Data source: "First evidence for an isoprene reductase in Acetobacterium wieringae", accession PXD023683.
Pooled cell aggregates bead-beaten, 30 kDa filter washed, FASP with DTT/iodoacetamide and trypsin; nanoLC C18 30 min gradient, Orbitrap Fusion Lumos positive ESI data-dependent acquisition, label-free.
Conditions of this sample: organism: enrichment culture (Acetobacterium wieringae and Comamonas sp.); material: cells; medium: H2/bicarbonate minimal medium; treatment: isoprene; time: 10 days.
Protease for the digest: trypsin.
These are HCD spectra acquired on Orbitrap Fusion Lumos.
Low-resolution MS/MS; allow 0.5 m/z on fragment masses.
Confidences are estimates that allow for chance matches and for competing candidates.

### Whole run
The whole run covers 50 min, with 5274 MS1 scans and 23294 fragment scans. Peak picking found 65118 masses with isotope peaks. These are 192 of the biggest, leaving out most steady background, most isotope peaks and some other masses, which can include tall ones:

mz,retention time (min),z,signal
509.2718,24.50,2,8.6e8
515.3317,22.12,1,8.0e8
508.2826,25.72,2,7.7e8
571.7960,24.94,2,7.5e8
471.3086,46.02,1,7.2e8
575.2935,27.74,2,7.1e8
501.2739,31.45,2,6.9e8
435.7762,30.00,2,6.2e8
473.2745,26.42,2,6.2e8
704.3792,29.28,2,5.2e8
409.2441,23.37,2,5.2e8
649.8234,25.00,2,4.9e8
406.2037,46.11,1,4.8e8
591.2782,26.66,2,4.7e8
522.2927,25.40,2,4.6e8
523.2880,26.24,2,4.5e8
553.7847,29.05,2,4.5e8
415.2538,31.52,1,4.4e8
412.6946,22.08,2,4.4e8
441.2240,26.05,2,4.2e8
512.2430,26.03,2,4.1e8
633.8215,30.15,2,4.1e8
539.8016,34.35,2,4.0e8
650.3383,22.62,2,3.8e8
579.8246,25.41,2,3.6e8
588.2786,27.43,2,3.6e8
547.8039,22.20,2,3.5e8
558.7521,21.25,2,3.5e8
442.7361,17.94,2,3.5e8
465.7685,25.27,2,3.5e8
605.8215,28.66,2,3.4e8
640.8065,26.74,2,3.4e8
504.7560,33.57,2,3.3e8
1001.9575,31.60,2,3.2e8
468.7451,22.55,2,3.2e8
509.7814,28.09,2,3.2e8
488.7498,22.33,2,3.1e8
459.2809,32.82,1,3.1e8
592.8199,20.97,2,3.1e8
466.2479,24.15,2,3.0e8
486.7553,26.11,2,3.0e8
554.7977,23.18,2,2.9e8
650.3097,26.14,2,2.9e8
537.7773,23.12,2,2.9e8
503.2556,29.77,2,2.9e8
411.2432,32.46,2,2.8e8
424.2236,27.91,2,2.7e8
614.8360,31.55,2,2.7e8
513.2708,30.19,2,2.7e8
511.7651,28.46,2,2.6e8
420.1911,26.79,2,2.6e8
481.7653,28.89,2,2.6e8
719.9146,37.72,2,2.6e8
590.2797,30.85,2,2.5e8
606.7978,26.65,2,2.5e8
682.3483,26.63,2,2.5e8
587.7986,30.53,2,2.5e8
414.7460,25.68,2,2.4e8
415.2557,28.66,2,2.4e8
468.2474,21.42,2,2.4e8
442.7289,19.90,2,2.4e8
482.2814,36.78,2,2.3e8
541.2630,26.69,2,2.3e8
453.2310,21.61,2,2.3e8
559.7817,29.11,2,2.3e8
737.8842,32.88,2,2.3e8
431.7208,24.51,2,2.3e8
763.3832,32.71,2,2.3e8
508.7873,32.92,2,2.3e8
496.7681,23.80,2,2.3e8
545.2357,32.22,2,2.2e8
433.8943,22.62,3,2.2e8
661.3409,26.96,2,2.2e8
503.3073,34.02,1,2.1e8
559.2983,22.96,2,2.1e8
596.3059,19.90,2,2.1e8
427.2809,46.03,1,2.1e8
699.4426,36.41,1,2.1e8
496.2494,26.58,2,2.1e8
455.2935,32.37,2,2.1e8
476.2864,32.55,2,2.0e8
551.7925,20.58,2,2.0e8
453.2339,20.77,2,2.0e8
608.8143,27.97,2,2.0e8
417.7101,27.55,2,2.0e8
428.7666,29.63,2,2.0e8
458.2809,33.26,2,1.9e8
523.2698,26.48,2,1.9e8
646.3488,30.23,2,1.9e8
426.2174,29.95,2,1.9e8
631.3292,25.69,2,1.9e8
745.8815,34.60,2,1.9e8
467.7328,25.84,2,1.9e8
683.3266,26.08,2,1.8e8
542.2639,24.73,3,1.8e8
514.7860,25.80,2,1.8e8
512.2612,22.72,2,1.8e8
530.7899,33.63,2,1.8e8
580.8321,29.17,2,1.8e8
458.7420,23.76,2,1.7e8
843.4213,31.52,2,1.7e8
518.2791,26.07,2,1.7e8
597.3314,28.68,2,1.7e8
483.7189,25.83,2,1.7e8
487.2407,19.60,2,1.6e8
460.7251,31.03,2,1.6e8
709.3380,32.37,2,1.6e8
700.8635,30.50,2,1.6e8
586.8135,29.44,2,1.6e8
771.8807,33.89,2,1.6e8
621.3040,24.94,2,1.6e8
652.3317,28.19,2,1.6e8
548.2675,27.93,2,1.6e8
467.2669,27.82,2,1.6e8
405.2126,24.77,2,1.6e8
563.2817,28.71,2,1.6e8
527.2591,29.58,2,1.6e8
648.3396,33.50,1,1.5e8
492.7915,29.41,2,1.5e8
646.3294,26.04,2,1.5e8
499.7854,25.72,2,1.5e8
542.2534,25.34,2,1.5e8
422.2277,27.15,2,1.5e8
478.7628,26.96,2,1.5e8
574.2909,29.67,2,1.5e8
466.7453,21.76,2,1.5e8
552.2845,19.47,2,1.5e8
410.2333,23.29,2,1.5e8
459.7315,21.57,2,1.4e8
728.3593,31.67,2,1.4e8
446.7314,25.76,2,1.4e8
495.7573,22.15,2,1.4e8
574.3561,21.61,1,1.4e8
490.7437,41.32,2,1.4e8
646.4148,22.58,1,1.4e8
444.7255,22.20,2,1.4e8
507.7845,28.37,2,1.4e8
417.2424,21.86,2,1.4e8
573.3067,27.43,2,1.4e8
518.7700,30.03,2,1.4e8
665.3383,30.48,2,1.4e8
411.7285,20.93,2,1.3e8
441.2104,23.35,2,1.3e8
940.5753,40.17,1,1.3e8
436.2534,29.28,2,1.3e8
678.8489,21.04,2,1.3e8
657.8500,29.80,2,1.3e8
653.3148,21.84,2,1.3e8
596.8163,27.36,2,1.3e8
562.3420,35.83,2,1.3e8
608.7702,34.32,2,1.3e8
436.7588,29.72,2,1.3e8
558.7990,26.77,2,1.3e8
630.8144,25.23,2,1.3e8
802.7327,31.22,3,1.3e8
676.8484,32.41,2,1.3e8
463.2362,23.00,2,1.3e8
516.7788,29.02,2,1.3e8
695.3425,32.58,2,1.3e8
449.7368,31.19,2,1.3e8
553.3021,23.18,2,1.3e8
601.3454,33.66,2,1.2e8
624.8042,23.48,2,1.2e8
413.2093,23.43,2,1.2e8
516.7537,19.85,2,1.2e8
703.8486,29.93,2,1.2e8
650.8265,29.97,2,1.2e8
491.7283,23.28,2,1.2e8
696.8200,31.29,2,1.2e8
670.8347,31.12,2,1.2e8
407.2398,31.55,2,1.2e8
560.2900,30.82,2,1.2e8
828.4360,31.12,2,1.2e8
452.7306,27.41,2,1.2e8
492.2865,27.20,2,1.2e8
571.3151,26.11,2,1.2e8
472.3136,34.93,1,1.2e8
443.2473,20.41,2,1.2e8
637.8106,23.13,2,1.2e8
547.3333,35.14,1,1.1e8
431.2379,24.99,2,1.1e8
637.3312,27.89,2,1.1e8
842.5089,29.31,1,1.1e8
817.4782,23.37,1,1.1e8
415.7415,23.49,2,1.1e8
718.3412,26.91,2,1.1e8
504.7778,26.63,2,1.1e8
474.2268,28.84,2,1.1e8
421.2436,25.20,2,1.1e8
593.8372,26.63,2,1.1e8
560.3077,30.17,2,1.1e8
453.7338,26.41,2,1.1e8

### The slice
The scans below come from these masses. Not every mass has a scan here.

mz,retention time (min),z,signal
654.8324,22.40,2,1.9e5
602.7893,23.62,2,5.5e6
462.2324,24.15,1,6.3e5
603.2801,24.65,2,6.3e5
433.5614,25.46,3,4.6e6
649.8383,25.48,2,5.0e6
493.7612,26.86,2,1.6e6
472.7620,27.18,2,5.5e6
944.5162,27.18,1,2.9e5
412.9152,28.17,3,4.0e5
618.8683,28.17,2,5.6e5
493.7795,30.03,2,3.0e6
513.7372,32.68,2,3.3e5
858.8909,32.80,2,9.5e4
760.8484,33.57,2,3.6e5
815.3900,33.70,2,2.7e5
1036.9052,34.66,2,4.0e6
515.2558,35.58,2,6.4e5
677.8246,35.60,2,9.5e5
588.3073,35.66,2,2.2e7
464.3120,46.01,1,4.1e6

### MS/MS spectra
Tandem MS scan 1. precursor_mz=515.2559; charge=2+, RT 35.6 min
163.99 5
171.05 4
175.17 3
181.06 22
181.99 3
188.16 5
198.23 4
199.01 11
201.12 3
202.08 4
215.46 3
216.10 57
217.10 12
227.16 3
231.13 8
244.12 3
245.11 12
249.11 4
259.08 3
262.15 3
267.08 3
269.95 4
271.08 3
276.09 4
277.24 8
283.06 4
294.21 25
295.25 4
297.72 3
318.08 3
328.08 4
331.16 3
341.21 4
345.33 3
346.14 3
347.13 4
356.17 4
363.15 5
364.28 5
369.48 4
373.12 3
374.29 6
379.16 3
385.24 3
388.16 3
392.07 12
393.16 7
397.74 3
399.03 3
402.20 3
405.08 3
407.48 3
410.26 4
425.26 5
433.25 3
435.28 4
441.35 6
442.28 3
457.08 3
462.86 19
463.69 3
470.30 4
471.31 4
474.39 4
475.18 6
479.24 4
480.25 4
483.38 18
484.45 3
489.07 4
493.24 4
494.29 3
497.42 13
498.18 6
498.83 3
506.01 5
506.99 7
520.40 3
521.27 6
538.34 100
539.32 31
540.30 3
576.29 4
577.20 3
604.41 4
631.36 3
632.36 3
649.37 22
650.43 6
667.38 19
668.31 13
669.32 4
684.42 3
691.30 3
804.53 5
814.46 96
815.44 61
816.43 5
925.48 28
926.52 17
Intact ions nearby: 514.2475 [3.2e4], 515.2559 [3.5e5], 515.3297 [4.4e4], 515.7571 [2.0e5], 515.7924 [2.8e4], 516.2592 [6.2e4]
Top hit: SQFEPFFK [very high, 99%]
Peak identities: 294.21 y(2) | 441.35 y(3) | 538.34 y(4) | 667.38 y(5) | 814.46 y(6) | 216.10 b(2) | 363.15 b(3) | 521.27 y(4)-NH3 | 649.37 y(5)-H2O | 925.48 y(7)-NH3 | 462.86 y(7)-H2O^2 | 199.01 b(2)-NH3 | 346.14 b(3)-NH3 | 475.18 b(4)-NH3 | 188.16 a(2) | 539.32 y(4)+i | 815.44 y(6)+i | 926.52 y(7)-NH3+i

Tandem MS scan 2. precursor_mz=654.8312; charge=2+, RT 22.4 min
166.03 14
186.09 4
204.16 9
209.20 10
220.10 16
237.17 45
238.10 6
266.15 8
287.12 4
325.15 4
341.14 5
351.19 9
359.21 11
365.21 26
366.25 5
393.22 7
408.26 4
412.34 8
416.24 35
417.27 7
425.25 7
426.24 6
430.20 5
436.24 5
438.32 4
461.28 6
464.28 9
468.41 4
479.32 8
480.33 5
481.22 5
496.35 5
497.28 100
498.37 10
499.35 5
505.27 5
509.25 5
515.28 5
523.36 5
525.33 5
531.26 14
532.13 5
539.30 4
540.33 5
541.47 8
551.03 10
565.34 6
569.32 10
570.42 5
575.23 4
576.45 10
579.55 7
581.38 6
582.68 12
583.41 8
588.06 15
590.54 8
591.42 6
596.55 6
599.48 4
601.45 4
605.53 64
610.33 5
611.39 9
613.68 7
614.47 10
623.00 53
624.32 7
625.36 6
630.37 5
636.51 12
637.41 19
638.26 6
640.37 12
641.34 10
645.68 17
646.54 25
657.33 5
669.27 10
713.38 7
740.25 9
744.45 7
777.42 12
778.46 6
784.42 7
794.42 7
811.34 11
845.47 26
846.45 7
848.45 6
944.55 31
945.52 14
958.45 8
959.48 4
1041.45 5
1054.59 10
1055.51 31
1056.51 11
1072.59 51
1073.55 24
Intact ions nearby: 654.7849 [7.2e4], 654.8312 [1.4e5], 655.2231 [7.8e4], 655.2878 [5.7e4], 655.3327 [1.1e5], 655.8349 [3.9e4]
Top hit: VHQVTNVDGPDK [very high, 99%]
Peak identities: 359.21 y(3) | 416.24 y(4) | 531.26 y(5) | 630.37 y(6) | 744.45 y(7) | 845.47 y(8) | 944.55 y(9) | 1072.59 y(10) | 605.53 y(11)^2 | 237.17 b(2) | 365.21 b(3) | 464.28 b(4) | 565.34 b(5) | 778.46 b(7) | 1054.59 y(10)-H2O | 1055.51 y(10)-NH3 | 209.20 a(2) | 436.24 a(4) | 366.25 b(3)+i | 417.27 y(4)+i | 532.13 y(5)+i | 846.45 y(8)+i | 945.52 y(9)+i | 1056.51 y(10)-NH3+i | 1073.55 y(10)+i

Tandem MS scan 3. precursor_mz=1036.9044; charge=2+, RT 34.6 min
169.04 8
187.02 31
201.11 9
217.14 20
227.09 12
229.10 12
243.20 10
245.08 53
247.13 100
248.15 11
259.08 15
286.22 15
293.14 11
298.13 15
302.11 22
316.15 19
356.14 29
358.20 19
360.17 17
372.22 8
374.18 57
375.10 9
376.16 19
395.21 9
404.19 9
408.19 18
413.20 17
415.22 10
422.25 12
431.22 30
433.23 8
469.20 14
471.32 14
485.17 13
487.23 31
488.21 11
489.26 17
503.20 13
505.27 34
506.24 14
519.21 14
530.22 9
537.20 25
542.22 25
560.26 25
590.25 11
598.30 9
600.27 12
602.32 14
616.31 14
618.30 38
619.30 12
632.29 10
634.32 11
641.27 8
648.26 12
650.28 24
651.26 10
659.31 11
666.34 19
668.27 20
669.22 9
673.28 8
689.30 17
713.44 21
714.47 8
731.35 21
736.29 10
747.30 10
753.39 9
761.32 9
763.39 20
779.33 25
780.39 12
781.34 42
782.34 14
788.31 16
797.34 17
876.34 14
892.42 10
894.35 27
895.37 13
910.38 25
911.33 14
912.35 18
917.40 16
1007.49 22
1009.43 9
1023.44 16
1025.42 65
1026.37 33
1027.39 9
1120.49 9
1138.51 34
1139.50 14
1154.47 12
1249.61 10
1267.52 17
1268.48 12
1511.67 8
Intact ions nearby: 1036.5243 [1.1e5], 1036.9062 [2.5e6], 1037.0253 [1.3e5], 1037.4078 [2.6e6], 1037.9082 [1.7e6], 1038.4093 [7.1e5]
Top hit: IMDEEYEDLEEDEGEVE [very high, 99%]
Peak identities: 247.13 y(2) | 376.16 y(3) | 433.23 y(4) | 245.08 b(2) | 360.17 b(3) | 489.26 b(4) | 618.30 b(5) | 781.34 b(6) | 910.38 b(7) | 1025.42 b(8) | 1138.51 b(9) | 1267.52 b(10) | 1511.67 b(12) | 229.10 y(2)-H2O | 358.20 y(3)-H2O | 415.22 y(4)-H2O | 659.31 y(6)-H2O | 788.31 y(7)-H2O | 917.40 y(8)-H2O | 227.09 b(2)-H2O | 600.27 b(5)-H2O | 763.39 b(6)-H2O | 892.42 b(7)-H2O | 1007.49 b(8)-H2O | 1120.49 b(9)-H2O | 1249.61 b(10)-H2O | 217.14 a(2) | 590.25 a(5) | 753.39 a(6) | 619.30 b(5)+i | 782.34 b(6)+i | 911.33 b(7)+i | 1026.37 b(8)+i | 1139.50 b(9)+i | 1268.48 b(10)+i

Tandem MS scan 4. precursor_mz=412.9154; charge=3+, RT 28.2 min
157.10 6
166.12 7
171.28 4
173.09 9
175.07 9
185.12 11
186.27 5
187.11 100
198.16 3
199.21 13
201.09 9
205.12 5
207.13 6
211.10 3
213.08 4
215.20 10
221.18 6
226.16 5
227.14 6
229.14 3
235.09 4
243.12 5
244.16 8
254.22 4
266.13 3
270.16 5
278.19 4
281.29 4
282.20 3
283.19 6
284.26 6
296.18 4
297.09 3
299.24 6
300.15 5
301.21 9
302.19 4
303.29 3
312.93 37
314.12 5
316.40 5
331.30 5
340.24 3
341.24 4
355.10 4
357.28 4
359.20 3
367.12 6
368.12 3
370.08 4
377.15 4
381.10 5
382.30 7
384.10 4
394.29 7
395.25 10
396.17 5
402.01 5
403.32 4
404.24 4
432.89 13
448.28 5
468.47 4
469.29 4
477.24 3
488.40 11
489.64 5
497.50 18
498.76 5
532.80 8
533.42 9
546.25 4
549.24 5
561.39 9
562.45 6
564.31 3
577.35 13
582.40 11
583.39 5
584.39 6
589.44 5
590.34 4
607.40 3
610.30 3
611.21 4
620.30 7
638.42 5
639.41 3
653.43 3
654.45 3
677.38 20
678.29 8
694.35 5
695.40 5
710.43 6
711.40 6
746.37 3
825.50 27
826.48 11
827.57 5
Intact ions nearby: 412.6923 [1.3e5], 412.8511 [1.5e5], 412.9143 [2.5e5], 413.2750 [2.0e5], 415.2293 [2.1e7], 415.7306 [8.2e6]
Top hit: LGLKPELNQPK [very high, 99%]
Peak identities: 244.16 y(2) | 187.11 y(3)^2 | 825.50 y(7) | 284.26 b(3) | 638.42 b(6) | 497.50 b(9)^2 | 395.25 b(4)-NH3 | 488.40 b(9)-H2O^2 | 312.93 y(8)-H2O^3 or y(8)-NH3^3 | 826.48 y(7)+i

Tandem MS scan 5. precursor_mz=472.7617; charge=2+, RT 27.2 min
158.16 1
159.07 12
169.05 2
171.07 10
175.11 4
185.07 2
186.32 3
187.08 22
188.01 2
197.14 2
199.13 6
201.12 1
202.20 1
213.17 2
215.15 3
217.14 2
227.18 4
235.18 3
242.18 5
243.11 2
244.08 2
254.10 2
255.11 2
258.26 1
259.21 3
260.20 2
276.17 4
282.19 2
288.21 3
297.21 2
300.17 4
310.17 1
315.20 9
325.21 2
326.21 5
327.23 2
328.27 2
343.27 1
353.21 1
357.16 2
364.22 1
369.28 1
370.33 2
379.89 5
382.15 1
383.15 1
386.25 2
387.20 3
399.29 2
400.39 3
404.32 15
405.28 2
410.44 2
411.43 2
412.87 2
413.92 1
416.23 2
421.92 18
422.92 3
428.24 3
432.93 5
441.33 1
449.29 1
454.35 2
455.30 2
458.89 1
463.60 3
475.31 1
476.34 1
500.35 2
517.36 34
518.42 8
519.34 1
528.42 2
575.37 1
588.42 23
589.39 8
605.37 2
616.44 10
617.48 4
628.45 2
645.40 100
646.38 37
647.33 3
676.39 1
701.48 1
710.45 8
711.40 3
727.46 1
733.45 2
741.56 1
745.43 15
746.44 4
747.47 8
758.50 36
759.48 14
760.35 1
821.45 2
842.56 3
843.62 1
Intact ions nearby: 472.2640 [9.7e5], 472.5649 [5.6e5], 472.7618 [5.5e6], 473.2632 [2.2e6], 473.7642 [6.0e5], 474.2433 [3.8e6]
Top hit: GQ(+0.98)LGAIQTR [very high, 98%]
Peak identities: 175.11 y(1) | 276.17 y(2) | 404.32 y(3) | 517.36 y(4) | 588.42 y(5) | 645.40 y(6) | 758.50 y(7) | 187.08 b(2) | 300.17 b(3) | 357.16 b(4) | 428.24 b(5) | 387.20 y(3)-NH3 | 628.45 y(6)-NH3 | 159.07 a(2) | 405.28 y(3)+i | 518.42 y(4)+i | 589.39 y(5)+i | 646.38 y(6)+i | 759.48 y(7)+i

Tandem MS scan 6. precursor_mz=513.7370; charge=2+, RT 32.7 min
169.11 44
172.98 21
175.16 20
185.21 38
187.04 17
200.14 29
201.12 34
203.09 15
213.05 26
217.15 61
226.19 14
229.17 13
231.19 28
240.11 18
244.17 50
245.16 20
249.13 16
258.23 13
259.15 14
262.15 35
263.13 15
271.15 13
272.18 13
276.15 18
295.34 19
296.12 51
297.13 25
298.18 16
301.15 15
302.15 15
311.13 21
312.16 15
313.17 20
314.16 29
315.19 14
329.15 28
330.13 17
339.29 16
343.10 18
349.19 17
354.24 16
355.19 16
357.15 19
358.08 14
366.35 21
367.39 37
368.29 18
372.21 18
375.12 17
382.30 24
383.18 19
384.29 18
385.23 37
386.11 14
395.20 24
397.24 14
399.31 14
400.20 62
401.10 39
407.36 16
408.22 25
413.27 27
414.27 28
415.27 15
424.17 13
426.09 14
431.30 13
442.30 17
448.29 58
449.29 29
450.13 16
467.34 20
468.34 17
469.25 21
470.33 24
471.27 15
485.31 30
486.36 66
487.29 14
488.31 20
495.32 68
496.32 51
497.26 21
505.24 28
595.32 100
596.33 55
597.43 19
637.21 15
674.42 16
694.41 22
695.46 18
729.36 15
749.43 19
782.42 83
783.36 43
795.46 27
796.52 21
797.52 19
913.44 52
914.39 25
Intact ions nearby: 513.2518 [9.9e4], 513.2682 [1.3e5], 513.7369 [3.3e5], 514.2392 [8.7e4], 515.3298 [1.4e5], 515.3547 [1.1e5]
Top hit: no confident match

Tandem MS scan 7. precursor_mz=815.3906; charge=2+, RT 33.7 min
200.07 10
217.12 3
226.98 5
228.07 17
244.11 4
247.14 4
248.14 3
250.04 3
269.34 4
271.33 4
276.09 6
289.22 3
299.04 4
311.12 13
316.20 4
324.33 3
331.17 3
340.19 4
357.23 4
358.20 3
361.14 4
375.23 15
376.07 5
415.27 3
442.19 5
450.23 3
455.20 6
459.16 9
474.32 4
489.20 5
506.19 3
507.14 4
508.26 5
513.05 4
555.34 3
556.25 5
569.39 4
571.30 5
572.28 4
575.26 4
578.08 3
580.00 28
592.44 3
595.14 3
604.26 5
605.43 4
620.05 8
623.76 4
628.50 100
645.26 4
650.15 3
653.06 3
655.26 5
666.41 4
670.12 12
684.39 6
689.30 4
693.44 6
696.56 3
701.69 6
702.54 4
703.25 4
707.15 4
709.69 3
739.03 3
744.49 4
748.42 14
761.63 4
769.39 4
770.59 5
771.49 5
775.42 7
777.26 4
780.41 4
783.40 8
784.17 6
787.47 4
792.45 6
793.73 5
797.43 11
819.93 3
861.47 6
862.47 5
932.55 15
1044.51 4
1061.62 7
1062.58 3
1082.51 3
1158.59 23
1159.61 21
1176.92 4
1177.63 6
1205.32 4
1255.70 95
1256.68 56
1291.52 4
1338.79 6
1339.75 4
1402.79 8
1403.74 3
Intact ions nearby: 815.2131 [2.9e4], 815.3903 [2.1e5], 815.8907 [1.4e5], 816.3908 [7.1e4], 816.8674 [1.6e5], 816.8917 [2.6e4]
Top hit: NIM(+15.99)PPEAIQNAMER [very high, 99%]
Peak identities: 748.42 y(6) | 861.47 y(7) | 932.55 y(8) | 1061.62 y(9) | 1158.59 y(10) | 580.00 y(10)^2 | 1255.70 y(11) | 628.50 y(11)^2 | 1402.79 y(12) | 228.07 b(2) | 375.23 b(3) | 569.39 b(5) | 769.39 b(7) | 1044.51 y(9)-NH3 | 357.23 b(3)-H2O | 455.20 b(4)-NH3 | 1177.63 b(11)-H2O | 200.07 a(2) | 376.07 b(3)+i | 1062.58 y(9)+i | 1159.61 y(10)+i | 1256.68 y(11)+i | 1403.74 y(12)+i

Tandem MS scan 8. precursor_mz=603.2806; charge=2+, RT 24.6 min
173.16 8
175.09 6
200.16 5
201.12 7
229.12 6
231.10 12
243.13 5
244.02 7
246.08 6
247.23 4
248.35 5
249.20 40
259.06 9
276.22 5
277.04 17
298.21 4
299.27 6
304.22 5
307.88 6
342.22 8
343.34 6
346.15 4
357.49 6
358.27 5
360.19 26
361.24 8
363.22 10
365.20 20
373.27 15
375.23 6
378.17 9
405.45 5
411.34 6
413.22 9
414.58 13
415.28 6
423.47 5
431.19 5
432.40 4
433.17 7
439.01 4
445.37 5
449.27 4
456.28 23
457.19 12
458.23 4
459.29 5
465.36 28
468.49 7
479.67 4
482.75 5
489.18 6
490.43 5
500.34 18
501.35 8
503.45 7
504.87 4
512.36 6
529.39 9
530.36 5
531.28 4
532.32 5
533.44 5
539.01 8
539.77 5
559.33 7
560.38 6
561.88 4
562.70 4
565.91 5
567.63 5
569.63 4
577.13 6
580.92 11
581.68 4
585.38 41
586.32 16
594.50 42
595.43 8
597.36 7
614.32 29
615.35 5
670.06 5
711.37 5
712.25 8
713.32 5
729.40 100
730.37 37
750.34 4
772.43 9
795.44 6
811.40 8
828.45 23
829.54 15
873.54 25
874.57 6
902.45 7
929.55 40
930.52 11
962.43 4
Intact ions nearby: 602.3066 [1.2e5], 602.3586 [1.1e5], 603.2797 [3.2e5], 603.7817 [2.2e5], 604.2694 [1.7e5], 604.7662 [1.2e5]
Top hit: EFTVN(+0.98)NHSTR [high, 85%] / EFTVNN(+0.98)HSTR [very low, 15%]
These differ only in where the modification sits.
Peak identities (best match): 175.09 y(1) | 276.22 y(2) | 363.22 y(3) | 500.34 y(4) | 614.32 y(5) | 729.40 y(6) | 365.20 y(6)^2 | 828.45 y(7) | 929.55 y(8) | 465.36 y(8)^2 | 277.04 b(2) | 378.17 b(3) | 597.36 y(5)-NH3 | 711.37 y(6)-H2O | 811.40 y(7)-NH3 | 360.19 b(3)-H2O | 459.29 b(4)-H2O | 249.20 a(2) | 449.27 a(4) | 594.50 p-H2O^2 | 361.24 b(3)-H2O+i | 501.35 y(4)+i | 615.35 y(5)+i | 730.37 y(6)+i | 829.54 y(7)+i

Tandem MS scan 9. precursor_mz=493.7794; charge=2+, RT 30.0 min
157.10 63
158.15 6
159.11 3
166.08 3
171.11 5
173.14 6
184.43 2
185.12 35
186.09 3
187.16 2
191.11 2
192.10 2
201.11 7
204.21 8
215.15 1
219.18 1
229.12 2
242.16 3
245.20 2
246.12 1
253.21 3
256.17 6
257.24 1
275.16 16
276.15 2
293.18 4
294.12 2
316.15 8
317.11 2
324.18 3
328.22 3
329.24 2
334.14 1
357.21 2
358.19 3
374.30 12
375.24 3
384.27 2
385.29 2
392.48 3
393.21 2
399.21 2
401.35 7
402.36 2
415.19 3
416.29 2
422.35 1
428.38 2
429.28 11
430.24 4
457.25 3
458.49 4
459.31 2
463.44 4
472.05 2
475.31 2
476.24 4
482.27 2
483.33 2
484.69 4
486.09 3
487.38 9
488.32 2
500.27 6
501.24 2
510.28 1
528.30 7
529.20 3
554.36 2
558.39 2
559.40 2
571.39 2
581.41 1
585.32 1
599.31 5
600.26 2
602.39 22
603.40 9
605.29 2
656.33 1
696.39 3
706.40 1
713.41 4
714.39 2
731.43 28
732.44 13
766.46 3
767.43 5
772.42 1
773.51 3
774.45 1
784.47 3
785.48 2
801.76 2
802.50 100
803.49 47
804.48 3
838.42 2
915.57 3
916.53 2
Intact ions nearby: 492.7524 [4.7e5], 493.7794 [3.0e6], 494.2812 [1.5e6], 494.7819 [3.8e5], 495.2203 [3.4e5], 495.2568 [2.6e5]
Top hit: ALAEDIVAGK [very high, 99%]
Peak identities: 204.21 y(2) | 275.16 y(3) | 374.30 y(4) | 487.38 y(5) | 602.39 y(6) | 731.43 y(7) | 802.50 y(8) | 915.57 y(9) | 185.12 b(2) | 256.17 b(3) | 500.27 b(5) | 713.41 y(7)-H2O | 784.47 y(8)-H2O | 157.10 a(2) | 375.24 y(4)+i | 488.32 y(5)+i | 501.24 b(5)+i | 603.40 y(6)+i | 732.44 y(7)+i | 803.49 y(8)+i | 916.53 y(9)+i

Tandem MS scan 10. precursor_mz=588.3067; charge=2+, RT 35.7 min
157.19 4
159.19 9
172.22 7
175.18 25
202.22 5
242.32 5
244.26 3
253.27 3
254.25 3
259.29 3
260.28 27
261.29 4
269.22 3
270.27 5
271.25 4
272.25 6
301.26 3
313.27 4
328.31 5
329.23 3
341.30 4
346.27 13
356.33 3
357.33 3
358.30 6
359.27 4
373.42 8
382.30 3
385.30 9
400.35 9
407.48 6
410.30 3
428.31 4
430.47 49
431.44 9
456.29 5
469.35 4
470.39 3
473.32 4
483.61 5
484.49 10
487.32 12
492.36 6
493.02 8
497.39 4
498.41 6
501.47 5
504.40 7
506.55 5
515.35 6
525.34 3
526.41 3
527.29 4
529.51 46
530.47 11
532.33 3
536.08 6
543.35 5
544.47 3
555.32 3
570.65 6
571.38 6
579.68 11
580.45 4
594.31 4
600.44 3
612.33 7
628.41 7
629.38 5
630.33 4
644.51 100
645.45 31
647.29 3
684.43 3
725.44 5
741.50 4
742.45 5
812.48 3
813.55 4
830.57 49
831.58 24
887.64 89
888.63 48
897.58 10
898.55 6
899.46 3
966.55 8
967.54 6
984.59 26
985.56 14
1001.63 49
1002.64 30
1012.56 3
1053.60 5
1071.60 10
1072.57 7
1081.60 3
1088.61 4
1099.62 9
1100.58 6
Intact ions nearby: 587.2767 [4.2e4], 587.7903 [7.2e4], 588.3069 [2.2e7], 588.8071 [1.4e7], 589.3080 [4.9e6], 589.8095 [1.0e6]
Top hit: SSNGWDVGLLK [very high, 99%]
Peak identities: 260.28 y(2) | 373.42 y(3) | 430.47 y(4) | 529.51 y(5) | 644.51 y(6) | 830.57 y(7) | 887.64 y(8) | 1001.63 y(9) | 1088.61 y(10) | 175.18 b(2) | 346.27 b(4) | 532.33 b(5) | 647.29 b(6) | 242.32 y(2)-H2O | 356.33 y(3)-NH3 | 813.55 y(7)-NH3 | 984.59 y(9)-NH3 | 1071.60 y(10)-NH3 | 157.19 b(2)-H2O | 272.25 b(3)-NH3 | 328.31 b(4)-H2O | 515.35 b(5)-NH3 | 1012.56 b(10)-NH3 | 579.68 p-H2O^2 | 159.19 imm W | 431.44 y(4)+i | 530.47 y(5)+i | 645.45 y(6)+i | 831.58 y(7)+i | 888.63 y(8)+i | 985.56 y(9)-NH3+i | 1002.64 y(9)+i | 1072.57 y(10)-NH3+i

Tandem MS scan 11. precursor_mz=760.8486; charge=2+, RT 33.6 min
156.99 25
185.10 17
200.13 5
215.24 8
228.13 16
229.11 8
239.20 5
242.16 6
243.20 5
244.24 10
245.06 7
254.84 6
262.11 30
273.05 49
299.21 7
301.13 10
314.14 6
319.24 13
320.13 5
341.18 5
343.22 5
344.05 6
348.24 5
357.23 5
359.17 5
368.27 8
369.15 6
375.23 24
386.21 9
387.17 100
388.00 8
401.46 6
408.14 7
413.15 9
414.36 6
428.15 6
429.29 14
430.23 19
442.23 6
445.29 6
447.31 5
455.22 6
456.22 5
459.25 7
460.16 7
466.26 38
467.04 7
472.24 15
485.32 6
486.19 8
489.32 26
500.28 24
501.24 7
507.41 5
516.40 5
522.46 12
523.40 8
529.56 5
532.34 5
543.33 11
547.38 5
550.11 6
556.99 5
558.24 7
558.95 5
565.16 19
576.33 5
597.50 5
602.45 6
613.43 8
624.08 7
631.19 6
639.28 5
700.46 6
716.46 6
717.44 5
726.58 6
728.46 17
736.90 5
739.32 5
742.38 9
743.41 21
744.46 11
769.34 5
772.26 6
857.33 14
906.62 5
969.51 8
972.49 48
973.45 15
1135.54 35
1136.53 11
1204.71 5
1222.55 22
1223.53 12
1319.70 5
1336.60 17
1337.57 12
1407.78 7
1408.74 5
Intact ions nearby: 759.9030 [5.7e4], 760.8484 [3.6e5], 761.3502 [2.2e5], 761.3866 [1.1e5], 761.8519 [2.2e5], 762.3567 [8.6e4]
Top hit: LANSYDEYVFGDK [very high, 99%]
Peak identities: 262.11 y(2) | 319.24 y(3) | 466.26 y(4) | 565.16 y(5) | 728.46 y(6) | 857.33 y(7) | 429.29 y(7)^2 | 972.49 y(8) | 1135.54 y(9) | 1222.55 y(10) | 1336.60 y(11) | 1407.78 y(12) | 185.10 b(2) | 299.21 b(3) | 386.21 b(4) | 244.24 y(2)-H2O | 301.13 y(3)-H2O | 547.38 y(5)-H2O | 368.27 b(4)-H2O | 532.34 b(5)-NH3 | 156.99 a(2) | 973.45 y(8)+i | 1136.53 y(9)+i | 1223.53 y(10)+i | 1337.57 y(11)+i | 1408.74 y(12)+i

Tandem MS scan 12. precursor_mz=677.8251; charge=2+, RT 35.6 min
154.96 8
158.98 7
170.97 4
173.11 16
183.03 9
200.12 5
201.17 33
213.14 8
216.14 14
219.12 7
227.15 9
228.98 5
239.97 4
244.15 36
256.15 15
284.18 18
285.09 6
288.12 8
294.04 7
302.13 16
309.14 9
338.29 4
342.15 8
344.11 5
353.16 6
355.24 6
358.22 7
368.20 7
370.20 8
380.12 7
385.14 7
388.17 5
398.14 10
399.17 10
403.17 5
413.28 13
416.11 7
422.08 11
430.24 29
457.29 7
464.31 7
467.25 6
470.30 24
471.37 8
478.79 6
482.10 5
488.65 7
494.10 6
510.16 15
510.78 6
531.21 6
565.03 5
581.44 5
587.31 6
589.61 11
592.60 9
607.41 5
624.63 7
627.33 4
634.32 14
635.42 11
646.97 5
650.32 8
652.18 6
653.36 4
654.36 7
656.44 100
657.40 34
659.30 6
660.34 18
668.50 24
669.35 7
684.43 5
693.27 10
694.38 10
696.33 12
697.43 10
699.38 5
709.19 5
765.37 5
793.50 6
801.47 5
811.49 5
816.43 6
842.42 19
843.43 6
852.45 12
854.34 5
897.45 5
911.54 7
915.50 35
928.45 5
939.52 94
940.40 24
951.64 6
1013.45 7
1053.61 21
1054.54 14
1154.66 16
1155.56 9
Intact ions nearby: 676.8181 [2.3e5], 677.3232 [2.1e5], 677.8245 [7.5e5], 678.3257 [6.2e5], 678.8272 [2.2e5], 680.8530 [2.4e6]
Top hit: AETNPWPEWPK [very high, 98%]
Peak identities: 244.15 y(2) | 430.24 y(3) | 656.44 y(5) | 842.42 y(6) | 422.08 y(6)^2 | 939.52 y(7) | 470.30 y(7)^2 | 1053.61 y(8) | 1154.66 y(9) | 201.17 b(2) | 302.13 b(3) | 416.11 b(4) | 699.38 b(6) | 227.15 y(2)-NH3 | 183.03 b(2)-H2O | 284.18 b(3)-H2O | 398.14 b(4)-H2O | 173.11 a(2) | 388.17 a(4) | 158.98 imm W | 657.40 y(5)+i | 843.43 y(6)+i | 940.40 y(7)+i | 1054.54 y(8)+i | 1155.56 y(9)+i

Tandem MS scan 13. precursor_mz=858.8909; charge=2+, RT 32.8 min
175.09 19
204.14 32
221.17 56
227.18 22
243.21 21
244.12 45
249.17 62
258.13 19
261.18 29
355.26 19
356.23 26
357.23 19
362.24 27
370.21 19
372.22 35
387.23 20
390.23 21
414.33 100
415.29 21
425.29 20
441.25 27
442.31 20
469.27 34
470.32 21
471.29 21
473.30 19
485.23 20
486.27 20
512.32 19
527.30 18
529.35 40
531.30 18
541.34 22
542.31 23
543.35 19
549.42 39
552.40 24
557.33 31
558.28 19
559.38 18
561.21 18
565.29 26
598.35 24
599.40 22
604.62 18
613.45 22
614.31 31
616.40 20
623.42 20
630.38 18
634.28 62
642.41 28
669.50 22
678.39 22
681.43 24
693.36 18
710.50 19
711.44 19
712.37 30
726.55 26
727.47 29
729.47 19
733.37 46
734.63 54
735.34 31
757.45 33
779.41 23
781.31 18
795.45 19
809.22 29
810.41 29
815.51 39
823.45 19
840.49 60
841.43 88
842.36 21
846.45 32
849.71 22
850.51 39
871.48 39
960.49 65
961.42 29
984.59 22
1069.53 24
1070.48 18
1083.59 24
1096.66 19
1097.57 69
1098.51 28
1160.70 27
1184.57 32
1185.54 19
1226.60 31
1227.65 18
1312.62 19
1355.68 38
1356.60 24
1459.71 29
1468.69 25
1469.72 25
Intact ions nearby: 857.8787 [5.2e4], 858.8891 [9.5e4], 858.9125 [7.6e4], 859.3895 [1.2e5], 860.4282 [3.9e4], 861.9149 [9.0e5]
Top hit: unassigned

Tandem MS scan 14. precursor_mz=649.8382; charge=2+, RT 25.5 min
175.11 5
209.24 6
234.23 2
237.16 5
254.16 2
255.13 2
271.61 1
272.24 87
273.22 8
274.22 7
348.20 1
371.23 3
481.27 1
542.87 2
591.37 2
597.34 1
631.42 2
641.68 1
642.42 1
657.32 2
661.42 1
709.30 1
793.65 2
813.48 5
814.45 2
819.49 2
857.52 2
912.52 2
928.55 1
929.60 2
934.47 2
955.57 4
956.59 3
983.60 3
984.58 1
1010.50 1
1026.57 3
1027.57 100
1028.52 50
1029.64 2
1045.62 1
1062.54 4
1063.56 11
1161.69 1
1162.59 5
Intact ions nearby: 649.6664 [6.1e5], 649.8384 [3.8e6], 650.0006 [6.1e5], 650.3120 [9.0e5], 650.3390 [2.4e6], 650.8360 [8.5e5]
Top hit: VDRPETTLDPR [very high, 99%]
Peak identities: 175.11 y(1) | 272.24 y(2) | 371.23 b(3) | 1027.57 b(9) | 255.13 y(2)-NH3 | 813.48 y(7)-H2O | 1028.52 b(9)+i

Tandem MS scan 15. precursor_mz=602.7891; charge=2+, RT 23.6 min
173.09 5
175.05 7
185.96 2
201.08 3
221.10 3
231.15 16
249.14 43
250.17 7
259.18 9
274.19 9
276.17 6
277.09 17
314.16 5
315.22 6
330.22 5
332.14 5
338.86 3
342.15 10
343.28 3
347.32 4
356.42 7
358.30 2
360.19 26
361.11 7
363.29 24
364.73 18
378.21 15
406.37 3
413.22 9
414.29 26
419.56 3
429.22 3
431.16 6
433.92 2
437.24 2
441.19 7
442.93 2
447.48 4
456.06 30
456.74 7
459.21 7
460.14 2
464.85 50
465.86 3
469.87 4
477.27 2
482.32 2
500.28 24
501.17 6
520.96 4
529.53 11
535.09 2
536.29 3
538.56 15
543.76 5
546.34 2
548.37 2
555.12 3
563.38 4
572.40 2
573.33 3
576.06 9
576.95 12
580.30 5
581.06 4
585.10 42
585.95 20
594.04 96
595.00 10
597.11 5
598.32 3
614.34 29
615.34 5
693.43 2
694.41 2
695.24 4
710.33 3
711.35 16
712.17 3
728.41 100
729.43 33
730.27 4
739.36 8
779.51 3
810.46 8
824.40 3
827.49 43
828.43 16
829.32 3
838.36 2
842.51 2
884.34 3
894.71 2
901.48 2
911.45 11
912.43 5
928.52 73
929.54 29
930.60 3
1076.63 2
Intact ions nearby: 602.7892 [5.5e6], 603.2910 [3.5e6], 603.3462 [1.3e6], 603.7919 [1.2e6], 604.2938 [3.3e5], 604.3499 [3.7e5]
Compared with scan 8, this peptide measures about 0.98 Da lighter. Recurring here: scan 8's b(2), b(3), y(2), y(3), y(4), y(5) and y(6)^2.
Top hit: EFTVNNHSTR [very high, 99%]
Peak identities: 276.17 y(2) | 363.29 y(3) | 500.28 y(4) | 614.34 y(5) | 728.41 y(6) | 364.73 y(6)^2 | 827.49 y(7) | 414.29 y(7)^2 | 928.52 y(8) | 464.85 y(8)^2 | 538.56 y(9)^2 | 277.09 b(2) | 378.21 b(3) | 477.27 b(4) | 842.51 b(7) | 482.32 y(4)-H2O | 711.35 y(6)-NH3 | 810.46 y(7)-NH3 | 529.53 y(9)-H2O^2 | 360.19 b(3)-H2O | 459.21 b(4)-H2O | 573.33 b(5)-H2O | 824.40 b(7)-H2O | 249.14 a(2) | 563.38 a(5) | 901.48 a(8) | 259.18 b(2)-H2O or y(2)-NH3 | 911.45 b(8)-H2O or y(8)-NH3 | 594.04 p-H2O^2 | 361.11 b(3)-H2O+i | 460.14 b(4)-H2O+i | 501.17 y(4)+i | 615.34 y(5)+i | 712.17 y(6)-NH3+i | 729.43 y(6)+i | 828.43 y(7)+i

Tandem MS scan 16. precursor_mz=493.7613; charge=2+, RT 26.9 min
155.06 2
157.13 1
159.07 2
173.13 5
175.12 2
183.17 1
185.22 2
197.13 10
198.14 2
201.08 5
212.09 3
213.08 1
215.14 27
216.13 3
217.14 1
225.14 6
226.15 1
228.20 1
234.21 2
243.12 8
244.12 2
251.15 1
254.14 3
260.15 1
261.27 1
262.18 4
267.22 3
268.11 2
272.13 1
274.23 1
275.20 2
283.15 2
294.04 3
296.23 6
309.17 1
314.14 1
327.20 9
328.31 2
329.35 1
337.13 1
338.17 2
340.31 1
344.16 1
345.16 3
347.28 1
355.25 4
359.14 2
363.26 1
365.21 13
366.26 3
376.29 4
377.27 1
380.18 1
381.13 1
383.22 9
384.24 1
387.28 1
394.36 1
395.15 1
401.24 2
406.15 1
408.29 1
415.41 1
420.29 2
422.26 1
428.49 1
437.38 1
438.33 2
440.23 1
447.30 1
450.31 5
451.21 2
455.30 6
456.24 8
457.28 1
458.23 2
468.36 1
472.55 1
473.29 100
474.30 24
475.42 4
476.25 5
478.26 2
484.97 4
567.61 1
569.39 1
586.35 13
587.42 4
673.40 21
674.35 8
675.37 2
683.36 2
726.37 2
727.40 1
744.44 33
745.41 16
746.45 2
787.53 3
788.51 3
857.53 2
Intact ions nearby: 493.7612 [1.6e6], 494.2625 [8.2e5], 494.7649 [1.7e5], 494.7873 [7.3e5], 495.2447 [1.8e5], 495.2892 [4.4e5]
Top hit: ELASIPNDK [very high, 99%]
Peak identities: 262.18 y(2) | 376.29 y(3) | 473.29 y(4) | 586.35 y(5) | 673.40 y(6) | 744.44 y(7) | 857.53 y(8) | 243.12 b(2) | 455.30 y(4)-H2O | 456.24 y(4)-NH3 | 726.37 y(7)-H2O | 225.14 b(2)-H2O | 296.23 b(3)-H2O | 383.22 b(4)-H2O | 215.14 a(2) | 377.27 y(3)+i | 384.24 b(4)-H2O+i | 457.28 y(4)-NH3+i | 474.30 y(4)+i | 587.42 y(5)+i | 674.35 y(6)+i | 745.41 y(7)+i

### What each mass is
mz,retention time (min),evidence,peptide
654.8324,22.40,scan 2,VHQVTNVDGPDK
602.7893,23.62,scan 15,EFTVNNHSTR
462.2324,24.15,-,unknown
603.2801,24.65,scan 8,EFTVN(+0.98)NHSTR (site uncertain)
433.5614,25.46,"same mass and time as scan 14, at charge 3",VDRPETTLDPR
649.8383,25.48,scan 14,VDRPETTLDPR
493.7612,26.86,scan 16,ELASIPNDK
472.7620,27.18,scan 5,GQ(+0.98)LGAIQTR
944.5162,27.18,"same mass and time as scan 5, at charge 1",GQ(+0.98)LGAIQTR
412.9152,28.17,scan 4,LGLKPELNQPK
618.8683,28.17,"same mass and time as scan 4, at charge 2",LGLKPELNQPK
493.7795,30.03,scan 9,ALAEDIVAGK
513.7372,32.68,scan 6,unknown
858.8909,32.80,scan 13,unknown
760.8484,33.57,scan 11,LANSYDEYVFGDK
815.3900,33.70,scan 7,NIM(+15.99)PPEAIQNAMER
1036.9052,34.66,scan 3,IMDEEYEDLEEDEGEVE
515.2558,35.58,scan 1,SQFEPFFK
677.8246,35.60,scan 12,AETNPWPEWPK
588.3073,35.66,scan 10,SSNGWDVGLLK
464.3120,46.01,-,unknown